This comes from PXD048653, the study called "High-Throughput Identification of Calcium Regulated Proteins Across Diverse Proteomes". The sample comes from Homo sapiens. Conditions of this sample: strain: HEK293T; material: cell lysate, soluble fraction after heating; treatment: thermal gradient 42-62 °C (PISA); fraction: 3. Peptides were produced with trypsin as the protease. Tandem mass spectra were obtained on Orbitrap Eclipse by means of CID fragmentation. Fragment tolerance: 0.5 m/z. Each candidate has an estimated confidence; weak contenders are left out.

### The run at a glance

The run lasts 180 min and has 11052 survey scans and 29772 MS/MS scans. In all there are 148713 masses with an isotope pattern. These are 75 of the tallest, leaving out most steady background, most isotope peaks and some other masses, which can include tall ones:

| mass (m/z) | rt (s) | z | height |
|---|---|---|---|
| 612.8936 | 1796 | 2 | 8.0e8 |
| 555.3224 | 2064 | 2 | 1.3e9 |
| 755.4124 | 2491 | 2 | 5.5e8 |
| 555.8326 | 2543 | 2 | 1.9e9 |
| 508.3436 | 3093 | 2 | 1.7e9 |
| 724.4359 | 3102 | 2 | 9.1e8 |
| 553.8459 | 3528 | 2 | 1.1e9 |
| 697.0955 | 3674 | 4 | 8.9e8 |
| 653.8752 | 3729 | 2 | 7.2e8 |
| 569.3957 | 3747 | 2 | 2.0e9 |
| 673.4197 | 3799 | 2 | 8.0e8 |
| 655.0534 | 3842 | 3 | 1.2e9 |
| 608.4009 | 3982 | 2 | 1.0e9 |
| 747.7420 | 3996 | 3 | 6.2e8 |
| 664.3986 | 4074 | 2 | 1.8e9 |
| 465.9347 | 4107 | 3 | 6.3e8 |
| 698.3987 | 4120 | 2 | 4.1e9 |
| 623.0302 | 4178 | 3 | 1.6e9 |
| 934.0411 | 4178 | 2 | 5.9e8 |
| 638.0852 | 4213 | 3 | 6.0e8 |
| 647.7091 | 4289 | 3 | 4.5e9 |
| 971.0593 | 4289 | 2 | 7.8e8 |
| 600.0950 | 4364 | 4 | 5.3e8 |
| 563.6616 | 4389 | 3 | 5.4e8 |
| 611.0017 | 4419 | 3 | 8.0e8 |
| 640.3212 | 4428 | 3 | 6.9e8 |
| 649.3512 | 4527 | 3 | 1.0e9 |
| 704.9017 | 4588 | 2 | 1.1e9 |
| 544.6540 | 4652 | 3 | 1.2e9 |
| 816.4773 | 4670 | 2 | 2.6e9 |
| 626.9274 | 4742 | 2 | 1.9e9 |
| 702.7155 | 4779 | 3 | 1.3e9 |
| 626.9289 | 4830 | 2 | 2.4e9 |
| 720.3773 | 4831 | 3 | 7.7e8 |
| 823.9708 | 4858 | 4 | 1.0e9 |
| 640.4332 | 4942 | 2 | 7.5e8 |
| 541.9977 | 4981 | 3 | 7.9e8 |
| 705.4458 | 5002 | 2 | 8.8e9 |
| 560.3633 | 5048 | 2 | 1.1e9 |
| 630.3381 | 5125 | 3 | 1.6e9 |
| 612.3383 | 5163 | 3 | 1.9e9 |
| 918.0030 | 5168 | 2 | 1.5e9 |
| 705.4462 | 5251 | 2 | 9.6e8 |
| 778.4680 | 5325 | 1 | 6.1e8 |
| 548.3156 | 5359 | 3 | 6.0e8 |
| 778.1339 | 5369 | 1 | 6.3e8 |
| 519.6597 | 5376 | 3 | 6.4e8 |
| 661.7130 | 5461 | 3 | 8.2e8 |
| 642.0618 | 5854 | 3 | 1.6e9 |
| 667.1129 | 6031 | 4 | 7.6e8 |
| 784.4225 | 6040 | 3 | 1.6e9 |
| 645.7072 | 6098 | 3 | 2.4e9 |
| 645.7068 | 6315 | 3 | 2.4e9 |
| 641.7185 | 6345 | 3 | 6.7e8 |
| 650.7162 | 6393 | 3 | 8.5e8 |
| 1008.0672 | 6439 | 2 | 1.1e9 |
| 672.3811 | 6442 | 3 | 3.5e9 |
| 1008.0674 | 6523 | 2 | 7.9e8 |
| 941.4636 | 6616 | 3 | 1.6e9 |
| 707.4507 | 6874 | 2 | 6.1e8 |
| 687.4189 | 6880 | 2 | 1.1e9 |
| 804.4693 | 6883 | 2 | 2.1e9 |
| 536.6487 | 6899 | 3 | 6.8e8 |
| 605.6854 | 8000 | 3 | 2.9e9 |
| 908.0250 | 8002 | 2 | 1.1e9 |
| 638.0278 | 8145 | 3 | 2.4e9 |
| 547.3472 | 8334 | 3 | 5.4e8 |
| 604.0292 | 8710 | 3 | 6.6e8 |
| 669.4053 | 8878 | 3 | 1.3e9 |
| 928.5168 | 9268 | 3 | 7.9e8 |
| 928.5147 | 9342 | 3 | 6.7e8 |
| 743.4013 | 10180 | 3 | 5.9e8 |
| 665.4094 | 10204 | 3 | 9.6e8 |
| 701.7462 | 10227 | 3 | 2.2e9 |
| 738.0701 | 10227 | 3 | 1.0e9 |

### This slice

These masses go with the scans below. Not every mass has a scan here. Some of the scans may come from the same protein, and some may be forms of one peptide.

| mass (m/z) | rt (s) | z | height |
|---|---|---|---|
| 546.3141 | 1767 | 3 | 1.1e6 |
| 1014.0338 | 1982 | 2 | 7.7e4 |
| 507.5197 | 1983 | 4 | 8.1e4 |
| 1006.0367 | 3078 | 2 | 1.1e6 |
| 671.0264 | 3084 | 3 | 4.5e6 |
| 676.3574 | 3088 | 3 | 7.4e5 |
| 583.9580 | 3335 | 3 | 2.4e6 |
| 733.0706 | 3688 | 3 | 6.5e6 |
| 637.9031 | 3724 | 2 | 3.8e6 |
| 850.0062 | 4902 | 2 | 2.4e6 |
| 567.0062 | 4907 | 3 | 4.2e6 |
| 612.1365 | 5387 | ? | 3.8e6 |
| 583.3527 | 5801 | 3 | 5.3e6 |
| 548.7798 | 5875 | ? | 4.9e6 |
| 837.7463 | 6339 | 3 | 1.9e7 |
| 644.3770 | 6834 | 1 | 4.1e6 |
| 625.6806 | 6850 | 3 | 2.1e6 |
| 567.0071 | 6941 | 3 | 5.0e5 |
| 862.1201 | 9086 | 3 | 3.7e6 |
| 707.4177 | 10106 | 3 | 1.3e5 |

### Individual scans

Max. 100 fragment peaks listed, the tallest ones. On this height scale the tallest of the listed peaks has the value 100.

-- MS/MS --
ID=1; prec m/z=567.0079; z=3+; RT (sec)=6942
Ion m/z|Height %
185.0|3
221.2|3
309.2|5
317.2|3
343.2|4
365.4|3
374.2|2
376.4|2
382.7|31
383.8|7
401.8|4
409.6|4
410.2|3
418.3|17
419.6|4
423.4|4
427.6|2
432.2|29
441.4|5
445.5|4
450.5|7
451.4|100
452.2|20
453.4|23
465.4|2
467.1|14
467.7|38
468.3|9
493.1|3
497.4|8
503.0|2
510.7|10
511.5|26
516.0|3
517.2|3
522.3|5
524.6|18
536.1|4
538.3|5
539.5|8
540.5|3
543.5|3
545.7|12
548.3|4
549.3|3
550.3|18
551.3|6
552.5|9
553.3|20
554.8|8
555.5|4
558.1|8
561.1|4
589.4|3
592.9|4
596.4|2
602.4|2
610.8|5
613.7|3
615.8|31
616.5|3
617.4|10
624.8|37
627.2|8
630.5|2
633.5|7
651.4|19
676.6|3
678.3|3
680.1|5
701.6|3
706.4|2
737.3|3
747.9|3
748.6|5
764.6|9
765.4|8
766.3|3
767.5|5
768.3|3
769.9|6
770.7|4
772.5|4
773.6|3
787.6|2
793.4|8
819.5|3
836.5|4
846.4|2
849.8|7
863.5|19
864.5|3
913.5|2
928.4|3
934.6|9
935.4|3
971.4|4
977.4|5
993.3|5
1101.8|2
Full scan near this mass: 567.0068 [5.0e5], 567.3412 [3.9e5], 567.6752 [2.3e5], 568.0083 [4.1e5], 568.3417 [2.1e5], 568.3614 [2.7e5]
Fragment matches: [(451.4, "y1 +K[TMTpro]"), (651.4, "y3 +SL"), (836.5, "y5 +AN"), (376.4, "b1 +[TMTpro]-A"), (617.4, "b3 +IQ"), (764.6, "b4 +M[Oxidation]"), (382.7, "b4²⁺"), (863.5, "b5 +V"), (432.2, "b5²⁺"), (934.6, "b6 +A"), (467.7, "b6²⁺"), (624.8, "b9²⁺ +NSL"), (633.5, "y3-H2O"), (615.8, "b9-H2O²⁺"), (452.2, "y1 13C"), (864.5, "b5 13C"), (935.4, "b6 13C")]
Sequence: [TMTpro]-AIQM[Oxidation]VANSLK[TMTpro] (prob. 0.99)
Source protein: RAC-beta serine/threonine-protein kinase (AKT2, P31751)

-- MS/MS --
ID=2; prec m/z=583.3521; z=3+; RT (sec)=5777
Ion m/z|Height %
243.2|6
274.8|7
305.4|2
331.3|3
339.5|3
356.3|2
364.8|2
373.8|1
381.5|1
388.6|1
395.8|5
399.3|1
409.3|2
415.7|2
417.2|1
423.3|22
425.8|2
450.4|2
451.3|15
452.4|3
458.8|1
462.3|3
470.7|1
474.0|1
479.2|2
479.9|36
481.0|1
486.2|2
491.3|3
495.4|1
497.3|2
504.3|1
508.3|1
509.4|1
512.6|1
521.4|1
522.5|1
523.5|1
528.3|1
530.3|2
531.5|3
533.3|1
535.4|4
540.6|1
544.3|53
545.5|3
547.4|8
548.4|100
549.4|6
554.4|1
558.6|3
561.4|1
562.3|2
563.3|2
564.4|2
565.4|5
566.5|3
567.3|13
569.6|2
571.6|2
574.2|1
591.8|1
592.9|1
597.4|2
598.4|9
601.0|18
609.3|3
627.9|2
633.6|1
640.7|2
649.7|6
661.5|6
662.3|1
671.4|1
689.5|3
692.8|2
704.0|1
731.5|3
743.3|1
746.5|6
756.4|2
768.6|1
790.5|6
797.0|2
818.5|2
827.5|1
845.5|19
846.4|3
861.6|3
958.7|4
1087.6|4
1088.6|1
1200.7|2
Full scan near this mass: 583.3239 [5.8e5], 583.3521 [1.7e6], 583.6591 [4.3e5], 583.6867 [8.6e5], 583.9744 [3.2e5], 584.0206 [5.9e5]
Fragment matches: [(451.3, "y1 +K[TMTpro]"), (548.4, "y2 +P"), (274.8, "y2²⁺"), (661.5, "y3 +L"), (331.3, "y3²⁺"), (790.5, "y4 +E"), (395.8, "y4²⁺"), (491.3, "b2 +[TMTpro]-AD"), (689.5, "b4 +PT"), (746.5, "b5 +G"), (845.5, "b6 +V"), (423.3, "b6²⁺"), (958.7, "b7 +L"), (479.9, "b7²⁺"), (1087.6, "b8 +E"), (544.3, "b8²⁺"), (1200.7, "b9 +L"), (601.0, "b9²⁺"), (364.8, "b5-H2O²⁺"), (535.4, "b8-H2O²⁺"), (549.4, "y2 13C"), (662.3, "y3 13C"), (846.4, "b6 13C"), (1088.6, "b8 13C")]
Sequence: [TMTpro]-ADPTGVLELPK[TMTpro] (prob. 0.99)
Source protein: Transcription factor E2F4 (E2F4, Q16254)

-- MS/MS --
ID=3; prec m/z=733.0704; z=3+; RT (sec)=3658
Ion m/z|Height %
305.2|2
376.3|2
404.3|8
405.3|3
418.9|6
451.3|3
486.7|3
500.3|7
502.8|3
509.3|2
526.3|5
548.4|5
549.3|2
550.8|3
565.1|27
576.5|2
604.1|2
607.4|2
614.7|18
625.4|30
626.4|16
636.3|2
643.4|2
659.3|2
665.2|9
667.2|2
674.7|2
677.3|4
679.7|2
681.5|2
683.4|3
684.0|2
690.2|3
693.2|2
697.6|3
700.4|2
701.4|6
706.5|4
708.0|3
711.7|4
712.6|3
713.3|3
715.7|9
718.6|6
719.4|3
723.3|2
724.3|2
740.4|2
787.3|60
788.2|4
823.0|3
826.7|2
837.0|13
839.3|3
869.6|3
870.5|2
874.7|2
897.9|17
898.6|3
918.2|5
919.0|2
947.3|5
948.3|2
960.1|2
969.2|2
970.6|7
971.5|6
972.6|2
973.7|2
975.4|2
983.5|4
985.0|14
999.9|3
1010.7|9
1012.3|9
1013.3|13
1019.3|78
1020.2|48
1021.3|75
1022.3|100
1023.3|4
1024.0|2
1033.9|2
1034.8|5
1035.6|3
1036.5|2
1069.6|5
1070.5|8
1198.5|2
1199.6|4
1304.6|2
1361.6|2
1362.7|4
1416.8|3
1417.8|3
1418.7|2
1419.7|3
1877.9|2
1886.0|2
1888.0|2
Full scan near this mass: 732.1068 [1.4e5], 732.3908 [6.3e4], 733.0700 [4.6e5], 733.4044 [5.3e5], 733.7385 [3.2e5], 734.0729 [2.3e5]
Fragment matches: [(526.3, "y4"), (625.4, "y5 +V"), (740.4, "y6 +D"), (869.6, "y7 +E"), (970.6, "y8 +T"), (1069.6, "y9 +V"), (1198.5, "y10 +E"), (681.5, "y11²⁺ +Y"), (897.9, "y12²⁺ +K[TMTpro]"), (404.3, "b1 +[TMTpro]-V"), (418.9, "b2²⁺ +K[TMTpro]"), (565.1, "b4²⁺ +YE"), (614.7, "b5²⁺ +V"), (665.2, "b6²⁺ +T"), (787.3, "b8²⁺ +ED"), (837.0, "b9²⁺ +V"), (918.2, "b10²⁺ +Y"), (1012.3, "b12²⁺ +TS"), (405.3, "b1 13C"), (626.4, "y5 13C"), (870.5, "y7 13C")]
Sequence: [TMTpro]-VK[TMTpro]YEVTEDVYTSR (prob. 0.99)
Source protein: DCC-interacting protein 13-alpha (APPL1, Q9UKG1)

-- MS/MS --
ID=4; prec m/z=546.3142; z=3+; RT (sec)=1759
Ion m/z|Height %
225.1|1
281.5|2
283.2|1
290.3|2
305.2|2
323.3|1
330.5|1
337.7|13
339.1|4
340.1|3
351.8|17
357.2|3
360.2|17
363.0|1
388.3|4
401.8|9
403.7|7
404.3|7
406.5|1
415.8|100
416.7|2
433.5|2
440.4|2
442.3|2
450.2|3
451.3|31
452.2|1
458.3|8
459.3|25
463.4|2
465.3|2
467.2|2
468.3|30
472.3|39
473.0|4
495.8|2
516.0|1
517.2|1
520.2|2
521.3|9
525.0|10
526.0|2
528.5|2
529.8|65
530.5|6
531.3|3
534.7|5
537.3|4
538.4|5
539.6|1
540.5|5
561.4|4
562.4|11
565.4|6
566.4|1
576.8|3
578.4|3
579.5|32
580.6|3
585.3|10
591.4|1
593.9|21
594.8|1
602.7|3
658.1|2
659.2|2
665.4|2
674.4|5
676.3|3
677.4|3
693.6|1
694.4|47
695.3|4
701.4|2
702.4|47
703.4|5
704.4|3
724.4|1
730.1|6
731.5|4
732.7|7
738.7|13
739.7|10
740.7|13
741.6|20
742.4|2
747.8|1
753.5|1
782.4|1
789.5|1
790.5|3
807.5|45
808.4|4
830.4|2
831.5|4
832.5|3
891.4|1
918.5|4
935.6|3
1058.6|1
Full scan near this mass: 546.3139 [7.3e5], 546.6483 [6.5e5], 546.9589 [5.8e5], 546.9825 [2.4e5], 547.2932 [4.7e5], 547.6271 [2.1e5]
Fragment matches: [(451.3, "y1 +K[TMTpro]"), (579.5, "y2 +Q"), (694.4, "y3 +D"), (807.5, "y4 +L"), (404.3, "y4²⁺"), (935.6, "y5 +Q"), (565.4, "b2 +[TMTpro]-YP"), (702.4, "b3 +H"), (351.8, "b3²⁺"), (415.8, "b4²⁺ +Q"), (472.3, "b5²⁺ +L"), (529.8, "b6²⁺ +D"), (593.9, "b7²⁺ +Q"), (561.4, "y2-H2O"), (562.4, "y2-NH3"), (677.4, "y3-NH3"), (790.5, "y4-NH3"), (459.3, "y5-H2O²⁺"), (440.4, "a1"), (674.4, "a3"), (468.3, "b1 or y5²⁺"), (452.2, "y1 13C"), (566.4, "b2 13C"), (580.6, "y2 13C"), (695.3, "y3 13C"), (703.4, "b3 13C"), (808.4, "y4 13C")]
Sequence: [TMTpro]-YPHQLDQK[TMTpro] (prob. 0.99)
Source protein: Tubulin-specific chaperone E (TBCE, Q15813)

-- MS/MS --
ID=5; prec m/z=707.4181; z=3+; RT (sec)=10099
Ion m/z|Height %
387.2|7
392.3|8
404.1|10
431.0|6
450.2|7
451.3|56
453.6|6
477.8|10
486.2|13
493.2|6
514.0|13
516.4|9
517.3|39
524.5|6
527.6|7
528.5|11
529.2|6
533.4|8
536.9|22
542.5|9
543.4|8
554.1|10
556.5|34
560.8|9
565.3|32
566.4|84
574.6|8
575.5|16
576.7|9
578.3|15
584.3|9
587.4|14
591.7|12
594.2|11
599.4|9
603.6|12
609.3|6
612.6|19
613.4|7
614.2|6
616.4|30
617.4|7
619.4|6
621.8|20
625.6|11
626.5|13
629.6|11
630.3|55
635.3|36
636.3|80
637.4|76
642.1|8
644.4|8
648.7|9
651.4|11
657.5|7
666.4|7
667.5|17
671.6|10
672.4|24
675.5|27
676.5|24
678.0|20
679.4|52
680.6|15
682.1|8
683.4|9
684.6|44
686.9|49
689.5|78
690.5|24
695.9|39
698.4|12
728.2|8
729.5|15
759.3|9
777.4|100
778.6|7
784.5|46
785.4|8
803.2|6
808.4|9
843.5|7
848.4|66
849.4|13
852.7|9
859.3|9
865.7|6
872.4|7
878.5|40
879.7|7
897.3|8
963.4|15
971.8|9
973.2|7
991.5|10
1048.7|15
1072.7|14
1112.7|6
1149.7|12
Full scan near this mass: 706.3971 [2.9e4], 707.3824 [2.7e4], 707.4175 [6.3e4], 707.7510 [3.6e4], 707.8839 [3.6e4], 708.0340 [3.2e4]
Fragment matches: [(387.2, "y3 +VLR"), (516.4, "y4 +E"), (587.4, "y5 +A"), (777.4, "y6 +W[Trp->Kynurenin]"), (878.5, "y7 +T"), (991.5, "y8 +I"), (1048.7, "y9 +G"), (1149.7, "y10 +T"), (575.5, "y10²⁺"), (859.3, "y15²⁺"), (404.1, "b1 +[TMTpro]-V"), (517.3, "b2 +L"), (616.4, "b3 +V"), (729.5, "b4 +L"), (843.5, "b5 +N"), (971.8, "b6 +Q"), (1072.7, "b7 +T"), (565.3, "b8²⁺ +G"), (672.4, "b10²⁺ +IT"), (1112.7, "b8-NH3"), (556.5, "b8-H2O²⁺"), (617.4, "b3 13C"), (778.6, "y6 13C")]
Sequence: [TMTpro]-VLVLNQTGITW[Trp->Kynurenin]AEVLR (prob. 0.90)
Source protein: Tubulin-specific chaperone E (TBCE, Q15813)

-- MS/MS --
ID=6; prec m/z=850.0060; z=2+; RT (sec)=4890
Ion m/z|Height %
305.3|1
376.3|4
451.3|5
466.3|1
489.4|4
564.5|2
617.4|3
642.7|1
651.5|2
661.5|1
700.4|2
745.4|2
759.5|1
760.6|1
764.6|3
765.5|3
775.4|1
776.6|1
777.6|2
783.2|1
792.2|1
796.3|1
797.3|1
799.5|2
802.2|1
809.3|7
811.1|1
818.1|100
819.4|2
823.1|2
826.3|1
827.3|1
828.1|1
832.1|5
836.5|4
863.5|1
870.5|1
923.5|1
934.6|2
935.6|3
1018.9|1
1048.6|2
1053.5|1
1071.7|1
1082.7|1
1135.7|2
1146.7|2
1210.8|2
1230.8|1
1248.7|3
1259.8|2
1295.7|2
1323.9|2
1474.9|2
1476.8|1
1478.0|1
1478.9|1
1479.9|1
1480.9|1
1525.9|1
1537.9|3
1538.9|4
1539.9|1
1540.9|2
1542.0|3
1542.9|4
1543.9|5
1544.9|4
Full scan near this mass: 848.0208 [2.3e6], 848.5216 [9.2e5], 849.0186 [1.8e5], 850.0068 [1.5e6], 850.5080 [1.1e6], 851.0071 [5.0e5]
The same neutral mass as scan 1, at another charge, but 34 min earlier. Recurring here: that scan's b1, b3, b4, y1 and y5.
Fragment matches: [(451.3, "y1 +K[TMTpro]"), (564.5, "y2 +L"), (765.5, "y4 +NS"), (836.5, "y5 +A"), (935.6, "y6 +V"), (1210.8, "y8 +QM[Oxidation]"), (376.3, "b1 +[TMTpro]-A"), (489.4, "b2 +I"), (617.4, "b3 +Q"), (764.6, "b4 +M[Oxidation]"), (1048.6, "b7 +VAN"), (1248.7, "b9 +SL")]
Sequence: [TMTpro]-AIQM[Oxidation]VANSLK[TMTpro] (prob. 0.99)
Source protein: RAC-beta serine/threonine-protein kinase (AKT2, P31751)

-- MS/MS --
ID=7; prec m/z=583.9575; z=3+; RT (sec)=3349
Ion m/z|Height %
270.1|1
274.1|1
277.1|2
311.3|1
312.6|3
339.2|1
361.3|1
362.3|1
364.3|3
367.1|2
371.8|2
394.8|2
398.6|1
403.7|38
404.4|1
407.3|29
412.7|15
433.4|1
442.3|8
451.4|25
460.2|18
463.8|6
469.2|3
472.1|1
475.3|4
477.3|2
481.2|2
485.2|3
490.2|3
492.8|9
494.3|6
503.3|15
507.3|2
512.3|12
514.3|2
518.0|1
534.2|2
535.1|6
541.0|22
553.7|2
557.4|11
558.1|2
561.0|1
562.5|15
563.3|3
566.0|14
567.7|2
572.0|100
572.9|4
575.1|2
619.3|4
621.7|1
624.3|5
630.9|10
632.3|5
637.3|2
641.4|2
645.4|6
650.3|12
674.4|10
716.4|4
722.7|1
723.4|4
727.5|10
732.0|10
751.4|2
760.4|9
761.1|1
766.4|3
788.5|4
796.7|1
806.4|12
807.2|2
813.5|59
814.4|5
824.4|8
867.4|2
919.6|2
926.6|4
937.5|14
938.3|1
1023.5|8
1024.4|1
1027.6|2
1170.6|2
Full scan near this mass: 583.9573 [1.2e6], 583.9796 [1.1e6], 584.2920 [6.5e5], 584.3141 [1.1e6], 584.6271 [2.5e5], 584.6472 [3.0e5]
Fragment matches: [(451.4, "y1 +K[TMTpro]"), (727.5, "y3 +FE"), (364.3, "y3²⁺"), (442.3, "y4²⁺ +R"), (492.8, "y5²⁺ +T"), (557.4, "y6²⁺ +E"), (630.9, "y7²⁺ +F"), (674.4, "y8²⁺ +S"), (732.0, "y9²⁺ +D"), (760.4, "y10²⁺ +G"), (541.0, "y11³⁺ +T"), (490.2, "b5"), (637.3, "b6 +F"), (766.4, "b7 +E"), (867.4, "b8 +T"), (1023.5, "b9 +R"), (512.3, "b9²⁺"), (650.3, "b11²⁺ +FE"), (562.5, "y2-H2O"), (619.3, "b6-H2O"), (503.3, "b9-H2O²⁺"), (641.4, "b11-H2O²⁺"), (1024.4, "b9 13C")]
Sequence: [Acetyl]-STGDSFETRFEK[TMTpro] (prob. 0.99)
Source protein: Rho-associated protein kinase 1 (ROCK1, Q13464)

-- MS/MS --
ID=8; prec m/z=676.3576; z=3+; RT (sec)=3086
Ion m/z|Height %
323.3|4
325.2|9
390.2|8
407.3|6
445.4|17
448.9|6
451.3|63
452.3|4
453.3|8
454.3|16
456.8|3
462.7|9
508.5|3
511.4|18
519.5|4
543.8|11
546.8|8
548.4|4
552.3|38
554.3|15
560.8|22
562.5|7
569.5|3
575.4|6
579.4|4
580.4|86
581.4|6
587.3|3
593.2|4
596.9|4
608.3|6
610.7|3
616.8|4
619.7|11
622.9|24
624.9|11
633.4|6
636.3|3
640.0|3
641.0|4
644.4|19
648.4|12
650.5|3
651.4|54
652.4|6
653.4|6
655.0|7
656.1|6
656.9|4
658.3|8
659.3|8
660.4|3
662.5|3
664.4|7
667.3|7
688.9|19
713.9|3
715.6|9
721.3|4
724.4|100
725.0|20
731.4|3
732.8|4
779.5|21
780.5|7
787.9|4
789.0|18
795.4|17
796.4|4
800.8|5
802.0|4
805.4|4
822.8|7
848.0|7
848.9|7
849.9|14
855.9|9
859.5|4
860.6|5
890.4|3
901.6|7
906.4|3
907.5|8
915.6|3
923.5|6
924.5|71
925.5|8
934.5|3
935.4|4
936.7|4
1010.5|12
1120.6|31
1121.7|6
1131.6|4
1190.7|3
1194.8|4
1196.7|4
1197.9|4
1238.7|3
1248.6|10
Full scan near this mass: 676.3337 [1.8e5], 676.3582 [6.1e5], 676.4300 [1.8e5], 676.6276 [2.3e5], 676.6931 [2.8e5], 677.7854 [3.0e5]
Fragment matches: [(451.3, "y1 +K[TMTpro]"), (580.4, "y2 +E"), (651.4, "y3 +A"), (779.5, "y4 +Q"), (390.2, "y4²⁺"), (907.5, "y5 +Q"), (454.3, "y5²⁺"), (552.3, "y7²⁺ +PV"), (519.5, "b2 +[TMTpro]-DV"), (648.4, "b3 +E"), (795.4, "b4 +M[Oxidation]"), (924.5, "b5 +E"), (462.7, "b5²⁺"), (511.4, "b6²⁺ +P"), (1120.6, "b7 +V"), (560.8, "b7²⁺"), (1248.6, "b8 +Q"), (624.9, "b8²⁺"), (688.9, "b9²⁺ +Q"), (724.4, "b10²⁺ +A"), (789.0, "b11²⁺ +E"), (633.4, "y3-H2O"), (906.4, "b5-H2O"), (715.6, "b10-H2O²⁺"), (452.3, "y1 13C"), (581.4, "y2 13C"), (652.4, "y3 13C"), (780.5, "y4 13C"), (796.4, "b4 13C"), (925.5, "b5 13C"), (1121.7, "b7 13C")]
Sequence: [TMTpro]-DVEM[Oxidation]EPVQQAEK[TMTpro] (prob. 0.99)
Source protein: Rho-associated protein kinase 1 (ROCK1, Q13464)

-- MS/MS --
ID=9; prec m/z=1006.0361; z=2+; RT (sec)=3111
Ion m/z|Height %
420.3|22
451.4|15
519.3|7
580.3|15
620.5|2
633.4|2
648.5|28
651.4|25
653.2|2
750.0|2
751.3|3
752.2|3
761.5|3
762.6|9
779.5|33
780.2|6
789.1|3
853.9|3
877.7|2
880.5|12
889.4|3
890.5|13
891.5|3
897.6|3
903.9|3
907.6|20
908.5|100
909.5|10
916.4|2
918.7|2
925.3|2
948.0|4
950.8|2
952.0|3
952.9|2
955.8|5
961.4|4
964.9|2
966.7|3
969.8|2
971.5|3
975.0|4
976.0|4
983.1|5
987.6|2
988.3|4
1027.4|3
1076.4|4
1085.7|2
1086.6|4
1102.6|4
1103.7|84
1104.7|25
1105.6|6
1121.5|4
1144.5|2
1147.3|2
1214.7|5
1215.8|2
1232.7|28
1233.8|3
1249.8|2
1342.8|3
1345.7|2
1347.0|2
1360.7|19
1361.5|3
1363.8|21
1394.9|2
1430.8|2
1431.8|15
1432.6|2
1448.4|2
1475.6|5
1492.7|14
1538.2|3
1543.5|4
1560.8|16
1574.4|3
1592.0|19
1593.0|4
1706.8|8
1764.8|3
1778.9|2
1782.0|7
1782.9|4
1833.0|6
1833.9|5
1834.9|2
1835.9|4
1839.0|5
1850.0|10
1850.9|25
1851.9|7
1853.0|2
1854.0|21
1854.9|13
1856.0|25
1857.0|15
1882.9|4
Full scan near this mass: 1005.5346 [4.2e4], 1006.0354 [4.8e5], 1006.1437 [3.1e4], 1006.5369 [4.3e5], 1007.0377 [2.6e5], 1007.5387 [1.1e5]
Relative to scan 8, this peptide measures about 15.99 Da lighter. Recurring here: scan 8's b2, b3, y1, y2, y3 and y5. Shifted by that mass: scan 8's b5 to 908.5.
Fragment matches: [(451.4, "y1 +K[TMTpro]"), (580.3, "y2 +E"), (651.4, "y3 +A"), (907.6, "y5 +QQ"), (1103.7, "y7 +PV"), (1363.8, "y9 +ME"), (1492.7, "y10 +E"), (1592.0, "y11 +V"), (420.3, "b1 +[TMTpro]-D"), (519.3, "b2 +V"), (648.5, "b3 +E"), (908.5, "b5 +ME"), (1360.7, "b9"), (1431.8, "b10 +A"), (1560.8, "b11 +E"), (633.4, "y3-H2O"), (762.6, "y4-NH3"), (1085.7, "y7-H2O"), (1345.7, "y9-H2O"), (890.5, "b5-H2O"), (987.6, "b6-H2O"), (1342.8, "b9-H2O"), (620.5, "a3"), (880.5, "a5"), (779.5, "b4 or y4"), (1232.7, "y8 or b8"), (909.5, "b5 13C"), (1593.0, "y11 13C")]
Sequence: [TMTpro]-DVEMEPVQQAEK[TMTpro] (prob. 0.99)
Source protein: Rho-associated protein kinase 1 (ROCK1, Q13464)

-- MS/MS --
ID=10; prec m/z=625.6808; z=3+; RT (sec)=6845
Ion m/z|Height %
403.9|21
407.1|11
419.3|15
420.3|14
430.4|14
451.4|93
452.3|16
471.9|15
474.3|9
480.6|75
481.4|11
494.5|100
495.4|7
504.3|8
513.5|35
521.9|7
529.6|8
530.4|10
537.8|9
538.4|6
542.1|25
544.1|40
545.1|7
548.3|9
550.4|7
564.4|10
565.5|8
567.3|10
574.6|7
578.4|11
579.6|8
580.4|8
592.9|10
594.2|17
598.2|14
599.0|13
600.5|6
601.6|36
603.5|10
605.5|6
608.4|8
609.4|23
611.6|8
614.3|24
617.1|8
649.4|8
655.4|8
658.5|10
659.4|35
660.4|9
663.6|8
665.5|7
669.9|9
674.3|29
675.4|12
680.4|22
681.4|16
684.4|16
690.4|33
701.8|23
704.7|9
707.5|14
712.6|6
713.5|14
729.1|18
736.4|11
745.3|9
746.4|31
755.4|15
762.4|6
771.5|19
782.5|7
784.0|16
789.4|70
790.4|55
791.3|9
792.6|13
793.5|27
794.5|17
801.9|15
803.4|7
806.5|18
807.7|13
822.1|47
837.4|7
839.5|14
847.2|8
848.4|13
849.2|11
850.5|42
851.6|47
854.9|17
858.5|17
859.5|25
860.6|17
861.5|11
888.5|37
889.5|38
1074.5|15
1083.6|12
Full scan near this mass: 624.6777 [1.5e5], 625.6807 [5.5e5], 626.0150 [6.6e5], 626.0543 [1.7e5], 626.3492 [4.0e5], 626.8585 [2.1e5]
Fragment matches: [(474.3, "y4"), (603.5, "y5 +E"), (789.4, "y7 +DA"), (888.5, "y8 +V"), (513.5, "y9²⁺ +H"), (542.1, "y10²⁺ +G"), (598.2, "y11²⁺ +L"), (567.3, "b2 +[TMTpro]-DF"), (680.4, "b3 +L"), (793.5, "b4 +L"), (850.5, "b5 +G"), (494.5, "b6²⁺ +H"), (544.1, "b7²⁺ +V"), (601.6, "b8²⁺ +D"), (504.3, "y9-H2O²⁺"), (794.5, "b4 13C")]
Sequence: [TMTpro]-DFLLGHVDAESLVR (prob. 0.99)
Source protein: Kelch-like protein 17 (KLHL17, Q6TDP4)

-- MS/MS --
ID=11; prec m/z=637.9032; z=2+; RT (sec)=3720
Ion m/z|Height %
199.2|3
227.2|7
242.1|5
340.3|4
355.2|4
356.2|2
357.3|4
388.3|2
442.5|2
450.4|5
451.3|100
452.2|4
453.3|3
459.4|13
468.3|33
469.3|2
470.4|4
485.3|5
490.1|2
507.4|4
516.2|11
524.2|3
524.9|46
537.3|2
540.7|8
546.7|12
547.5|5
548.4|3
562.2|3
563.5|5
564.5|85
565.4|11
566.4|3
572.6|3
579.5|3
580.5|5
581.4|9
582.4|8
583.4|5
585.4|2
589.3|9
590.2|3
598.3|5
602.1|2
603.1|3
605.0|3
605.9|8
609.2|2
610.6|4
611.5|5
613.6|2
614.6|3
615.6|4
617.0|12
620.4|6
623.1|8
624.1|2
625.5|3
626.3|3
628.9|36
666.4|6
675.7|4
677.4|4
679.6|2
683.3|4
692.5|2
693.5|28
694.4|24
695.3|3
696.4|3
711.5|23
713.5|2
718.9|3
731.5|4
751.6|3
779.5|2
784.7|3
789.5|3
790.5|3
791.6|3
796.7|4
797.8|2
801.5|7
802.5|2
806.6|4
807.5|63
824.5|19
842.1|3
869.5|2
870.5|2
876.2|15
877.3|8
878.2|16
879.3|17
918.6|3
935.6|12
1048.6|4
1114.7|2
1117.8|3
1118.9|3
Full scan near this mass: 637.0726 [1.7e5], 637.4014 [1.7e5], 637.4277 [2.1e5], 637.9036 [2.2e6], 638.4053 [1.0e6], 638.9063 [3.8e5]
Fragment matches: [(451.3, "y1 +K[TMTpro]"), (564.5, "y2 +L"), (693.5, "y3 +E"), (807.5, "y4 +N"), (935.6, "y5 +Q"), (1048.6, "y6 +L"), (524.9, "y6²⁺"), (581.4, "y7²⁺ +L"), (227.2, "b2 +LL"), (340.3, "b3 +L"), (582.4, "b5 +QN"), (711.5, "b6 +E"), (824.5, "b7 +L"), (789.5, "y4-H2O"), (918.6, "y5-NH3"), (459.4, "y5-H2O²⁺"), (450.4, "b4-H2O"), (806.6, "b7-H2O"), (199.2, "a2"), (468.3, "b4 or y5²⁺"), (628.9, "p-H2O²⁺"), (452.2, "y1 13C"), (565.4, "y2 13C")]
Sequence: LLLQNELK[TMTpro] (prob. 0.99)
Source protein: Rho-associated protein kinase 1 (ROCK1, Q13464)

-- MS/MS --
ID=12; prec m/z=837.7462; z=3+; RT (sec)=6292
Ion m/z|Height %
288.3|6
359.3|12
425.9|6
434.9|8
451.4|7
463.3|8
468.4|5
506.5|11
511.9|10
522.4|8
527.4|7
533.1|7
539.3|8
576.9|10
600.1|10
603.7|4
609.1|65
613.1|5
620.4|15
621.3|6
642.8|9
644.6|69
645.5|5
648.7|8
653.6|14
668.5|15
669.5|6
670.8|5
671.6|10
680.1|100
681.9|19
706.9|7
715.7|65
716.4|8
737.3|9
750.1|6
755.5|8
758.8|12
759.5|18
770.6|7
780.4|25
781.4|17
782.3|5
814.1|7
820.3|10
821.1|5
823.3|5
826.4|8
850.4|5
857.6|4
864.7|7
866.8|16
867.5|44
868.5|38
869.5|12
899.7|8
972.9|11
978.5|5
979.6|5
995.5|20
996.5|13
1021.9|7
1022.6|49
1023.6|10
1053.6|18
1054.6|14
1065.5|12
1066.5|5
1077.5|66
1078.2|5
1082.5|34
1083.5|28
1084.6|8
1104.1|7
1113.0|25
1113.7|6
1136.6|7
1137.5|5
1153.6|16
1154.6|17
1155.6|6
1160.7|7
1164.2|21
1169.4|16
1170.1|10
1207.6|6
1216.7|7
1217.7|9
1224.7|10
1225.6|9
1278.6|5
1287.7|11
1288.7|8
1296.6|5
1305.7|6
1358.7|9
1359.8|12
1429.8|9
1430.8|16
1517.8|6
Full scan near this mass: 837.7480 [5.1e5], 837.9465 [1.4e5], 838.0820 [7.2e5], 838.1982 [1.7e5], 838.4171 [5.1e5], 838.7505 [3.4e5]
Fragment matches: [(288.3, "y2 +LR"), (359.3, "y3 +A"), (506.5, "y4 +F"), (620.4, "y5 +N"), (780.4, "y6 +C[Carbamidomethyl]"), (867.5, "y7 +S"), (995.5, "y8 +Q"), (1082.5, "y9 +S"), (1153.6, "y10 +A"), (1224.7, "y11 +A"), (613.1, "y11²⁺"), (1022.6, "y19²⁺"), (468.4, "b1 +[TMTpro]-Y"), (539.3, "b2 +A"), (668.5, "b3 +E"), (755.5, "b4 +S"), (463.3, "b6²⁺ +LG"), (1053.6, "b7 +Q"), (1216.7, "b8 +Y"), (609.1, "b8²⁺"), (1287.7, "b9 +A"), (644.6, "b9²⁺"), (1358.7, "b10 +A"), (680.1, "b10²⁺"), (1429.8, "b11 +A"), (715.7, "b11²⁺"), (758.8, "b12²⁺ +S"), (866.8, "b14²⁺ +QS"), (1077.5, "b17²⁺ +C[Carbamidomethyl]NF"), (1065.5, "y9-NH3"), (1136.6, "y10-NH3"), (1207.6, "y11-NH3"), (1278.6, "y12-NH3"), (737.3, "b4-H2O"), (670.8, "b10-H2O²⁺"), (750.1, "b12-H2O²⁺"), (857.6, "b14-H2O²⁺"), (621.3, "y5 13C"), (669.5, "b3 13C"), (996.5, "y8 13C"), (1054.6, "b7 13C"), (1066.5, "y9-NH3 13C"), (1083.5, "y9 13C"), (1137.5, "y10-NH3 13C"), (1225.6, "y11 13C"), (1288.7, "b9 13C")]
Sequence: [TMTpro]-YAESLGQYAAASQSC[Carbamidomethyl]NFALR (prob. 0.99)
Source protein: N-alpha-acetyltransferase 25, NatB auxiliary subunit (NAA25, Q14CX7)

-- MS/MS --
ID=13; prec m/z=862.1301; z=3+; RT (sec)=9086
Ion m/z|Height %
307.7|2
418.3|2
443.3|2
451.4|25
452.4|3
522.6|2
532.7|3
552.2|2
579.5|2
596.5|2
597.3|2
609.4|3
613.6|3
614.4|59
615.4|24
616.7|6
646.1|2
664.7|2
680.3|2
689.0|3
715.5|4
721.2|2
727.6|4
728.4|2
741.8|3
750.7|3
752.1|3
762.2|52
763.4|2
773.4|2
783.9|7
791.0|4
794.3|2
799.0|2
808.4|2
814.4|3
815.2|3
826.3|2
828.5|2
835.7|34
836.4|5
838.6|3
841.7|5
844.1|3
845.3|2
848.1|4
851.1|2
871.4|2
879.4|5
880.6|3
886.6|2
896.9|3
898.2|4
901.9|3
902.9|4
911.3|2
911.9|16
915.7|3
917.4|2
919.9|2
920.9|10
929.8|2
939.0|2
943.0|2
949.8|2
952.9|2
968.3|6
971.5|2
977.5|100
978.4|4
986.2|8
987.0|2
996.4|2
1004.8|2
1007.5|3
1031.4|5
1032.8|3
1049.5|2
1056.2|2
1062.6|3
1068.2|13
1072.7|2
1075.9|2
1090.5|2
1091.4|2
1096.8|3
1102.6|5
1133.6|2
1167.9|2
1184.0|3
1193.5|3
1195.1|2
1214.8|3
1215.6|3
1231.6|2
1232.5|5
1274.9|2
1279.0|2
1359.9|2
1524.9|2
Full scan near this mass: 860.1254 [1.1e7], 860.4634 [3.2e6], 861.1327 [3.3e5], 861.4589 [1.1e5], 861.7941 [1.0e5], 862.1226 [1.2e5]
Fragment matches: [(451.4, "y1 +K[TMTpro]"), (614.4, "y2 +Y"), (727.6, "y3 +L"), (915.7, "y5 +ST"), (1062.6, "y6 +F"), (418.3, "b1 +[TMTpro]-L"), (1102.6, "b7"), (1231.6, "b8 +E"), (762.2, "b10²⁺ +QY"), (835.7, "b11²⁺ +F"), (986.2, "b14²⁺ +STL"), (920.9, "b13-H2O²⁺ or b13-NH3²⁺"), (452.4, "y1 13C"), (615.4, "y2 13C"), (728.4, "y3 13C")]
Sequence: [TMTpro]-LQDQLEAEQYFSTLYK[TMTpro] (prob. 0.99)
Source protein: Rho-associated protein kinase 1 (ROCK1, Q13464) (or a close relative)

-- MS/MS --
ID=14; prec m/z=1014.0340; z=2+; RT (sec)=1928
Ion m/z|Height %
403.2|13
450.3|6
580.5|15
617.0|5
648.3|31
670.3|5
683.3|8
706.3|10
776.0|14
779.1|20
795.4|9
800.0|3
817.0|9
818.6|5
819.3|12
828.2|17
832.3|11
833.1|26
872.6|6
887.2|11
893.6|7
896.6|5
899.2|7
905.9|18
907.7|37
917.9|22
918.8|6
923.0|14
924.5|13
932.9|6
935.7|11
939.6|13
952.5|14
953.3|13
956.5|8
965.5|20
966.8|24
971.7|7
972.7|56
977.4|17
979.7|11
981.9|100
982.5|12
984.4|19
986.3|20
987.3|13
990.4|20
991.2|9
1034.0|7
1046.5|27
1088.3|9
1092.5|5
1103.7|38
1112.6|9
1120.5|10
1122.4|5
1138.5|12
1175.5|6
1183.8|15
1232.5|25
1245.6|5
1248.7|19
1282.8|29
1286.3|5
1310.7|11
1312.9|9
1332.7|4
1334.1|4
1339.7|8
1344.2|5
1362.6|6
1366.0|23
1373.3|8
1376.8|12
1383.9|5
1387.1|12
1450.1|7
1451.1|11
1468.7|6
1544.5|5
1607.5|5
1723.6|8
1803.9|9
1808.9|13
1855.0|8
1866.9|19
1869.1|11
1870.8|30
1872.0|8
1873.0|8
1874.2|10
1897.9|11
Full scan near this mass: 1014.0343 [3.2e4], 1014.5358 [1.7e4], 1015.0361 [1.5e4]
Same neutral mass as scan 8, in a different charge state, but 19 min earlier. The peaks in common include scan 8's b3, b4, b5, b7, b8, y2 and y5.
Fragment matches: [(580.5, "y2 +EK[TMTpro]"), (907.7, "y5 +QQA"), (1103.7, "y7 +PV"), (1232.5, "y8 +E"), (617.0, "y8²⁺"), (648.3, "b3 +[TMTpro]-DVE"), (795.4, "b4 +M[Oxidation]"), (924.5, "b5 +E"), (1120.5, "b7 +PV"), (1248.7, "b8 +Q"), (1376.8, "b9 +Q"), (1362.6, "y9-NH3"), (896.6, "a5")]
Sequence: [TMTpro]-DVEM[Oxidation]EPVQQAEK[TMTpro] (prob. 0.90)
Source protein: Rho-associated protein kinase 1 (ROCK1, Q13464)

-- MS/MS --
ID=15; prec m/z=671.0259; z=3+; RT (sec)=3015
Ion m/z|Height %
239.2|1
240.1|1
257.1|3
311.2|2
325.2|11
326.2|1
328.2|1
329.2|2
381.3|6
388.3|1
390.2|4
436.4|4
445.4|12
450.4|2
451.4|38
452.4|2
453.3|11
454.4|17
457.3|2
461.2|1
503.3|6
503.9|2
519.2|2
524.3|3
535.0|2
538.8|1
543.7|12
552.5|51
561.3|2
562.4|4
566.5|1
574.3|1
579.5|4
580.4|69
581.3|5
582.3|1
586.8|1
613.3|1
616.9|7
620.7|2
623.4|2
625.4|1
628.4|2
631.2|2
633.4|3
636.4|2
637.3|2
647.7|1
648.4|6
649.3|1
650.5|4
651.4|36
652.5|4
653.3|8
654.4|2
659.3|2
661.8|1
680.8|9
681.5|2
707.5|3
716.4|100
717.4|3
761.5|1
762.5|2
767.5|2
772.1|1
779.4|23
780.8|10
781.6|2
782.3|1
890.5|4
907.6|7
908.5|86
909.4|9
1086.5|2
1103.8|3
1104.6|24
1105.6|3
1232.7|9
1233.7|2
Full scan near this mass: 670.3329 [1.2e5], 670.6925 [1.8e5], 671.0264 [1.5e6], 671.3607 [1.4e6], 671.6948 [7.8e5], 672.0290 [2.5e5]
The same neutral mass as scan 9, at another charge, but 2 min earlier. Shared peaks include scan 9's b3, b5, y1, y2, y3, y5 and y7.
Fragment matches: [(451.4, "y1 +K[TMTpro]"), (580.4, "y2 +E"), (651.4, "y3 +A"), (907.6, "y5 +QQ"), (454.4, "y5²⁺"), (1103.8, "y7 +PV"), (552.5, "y7²⁺"), (648.4, "b3 +[TMTpro]-DVE"), (908.5, "b5 +ME"), (503.3, "b6²⁺ +P"), (1104.6, "b7 +V"), (680.8, "b9²⁺ +QQ"), (716.4, "b10²⁺ +A"), (780.8, "b11²⁺ +E"), (562.4, "y2-H2O"), (633.4, "y3-H2O"), (762.5, "y4-NH3"), (707.5, "b10-H2O²⁺"), (779.4, "b4 or y4"), (1232.7, "b8 or y8"), (452.4, "y1 13C"), (581.3, "y2 13C"), (649.3, "b3 13C"), (652.5, "y3 13C"), (909.4, "b5 13C"), (1105.6, "b7 13C")]
Sequence: [TMTpro]-DVEMEPVQQAEK[TMTpro] (prob. 0.99)
Source protein: Rho-associated protein kinase 1 (ROCK1, Q13464)

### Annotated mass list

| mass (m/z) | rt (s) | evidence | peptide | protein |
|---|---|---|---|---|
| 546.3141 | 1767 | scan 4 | [TMTpro]-YPHQLDQK[TMTpro] | TBCE |
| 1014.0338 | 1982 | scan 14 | [TMTpro]-DVEM[Oxidation]EPVQQAEK[TMTpro] | ROCK1 |
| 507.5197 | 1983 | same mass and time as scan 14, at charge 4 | [TMTpro]-DVEM[Oxidation]EPVQQAEK[TMTpro] | ROCK1 |
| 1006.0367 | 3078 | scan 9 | [TMTpro]-DVEMEPVQQAEK[TMTpro] | ROCK1 |
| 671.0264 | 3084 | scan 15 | [TMTpro]-DVEMEPVQQAEK[TMTpro] | ROCK1 |
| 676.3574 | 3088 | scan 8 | [TMTpro]-DVEM[Oxidation]EPVQQAEK[TMTpro] | ROCK1 |
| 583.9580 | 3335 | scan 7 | [Acetyl]-STGDSFETRFEK[TMTpro] | ROCK1 |
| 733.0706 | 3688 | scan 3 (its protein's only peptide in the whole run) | [TMTpro]-VK[TMTpro]YEVTEDVYTSR | APPL1 (rests on one peptide) |
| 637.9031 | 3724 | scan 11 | LLLQNELK[TMTpro] | ROCK1 |
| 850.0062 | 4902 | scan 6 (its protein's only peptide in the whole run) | [TMTpro]-AIQM[Oxidation]VANSLK[TMTpro] | AKT2 (rests on one peptide) |
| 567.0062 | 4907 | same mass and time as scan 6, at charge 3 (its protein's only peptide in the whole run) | [TMTpro]-AIQM[Oxidation]VANSLK[TMTpro] | AKT2 (rests on one peptide) |
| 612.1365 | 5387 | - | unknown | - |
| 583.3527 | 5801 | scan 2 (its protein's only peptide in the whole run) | [TMTpro]-ADPTGVLELPK[TMTpro] | E2F4 (rests on one peptide) |
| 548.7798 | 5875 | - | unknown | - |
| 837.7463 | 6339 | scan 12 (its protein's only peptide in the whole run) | [TMTpro]-YAESLGQYAAASQSC[Carbamidomethyl]NFALR | NAA25 (rests on one peptide) |
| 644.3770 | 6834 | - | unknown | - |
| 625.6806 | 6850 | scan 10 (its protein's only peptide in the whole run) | [TMTpro]-DFLLGHVDAESLVR | KLHL17 (rests on one peptide) |
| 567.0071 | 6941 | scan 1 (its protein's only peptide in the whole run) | [TMTpro]-AIQM[Oxidation]VANSLK[TMTpro] | AKT2 (rests on one peptide) |
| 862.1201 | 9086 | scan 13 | [TMTpro]-LQDQLEAEQYFSTLYK[TMTpro] | ROCK1 (or a close relative) |
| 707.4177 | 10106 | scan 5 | [TMTpro]-VLVLNQTGITW[Trp->Kynurenin]AEVLR | TBCE |

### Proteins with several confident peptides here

- Scans 4 and 5: 2 peptides of Tubulin-specific chaperone E (TBCE, Q15813). These scans cover residues 208-223 and 452-459 of its 527 residues.
- Scans 7, 8, 9, 11, 13, 14 and 15: 4 peptides of Rho-associated protein kinase 1 (ROCK1, Q13464). These scans cover residues 2-13, 784-791, 842-857 and 1209-1220 of its 1354 residues. 1 of the peptides could also come from a close relative.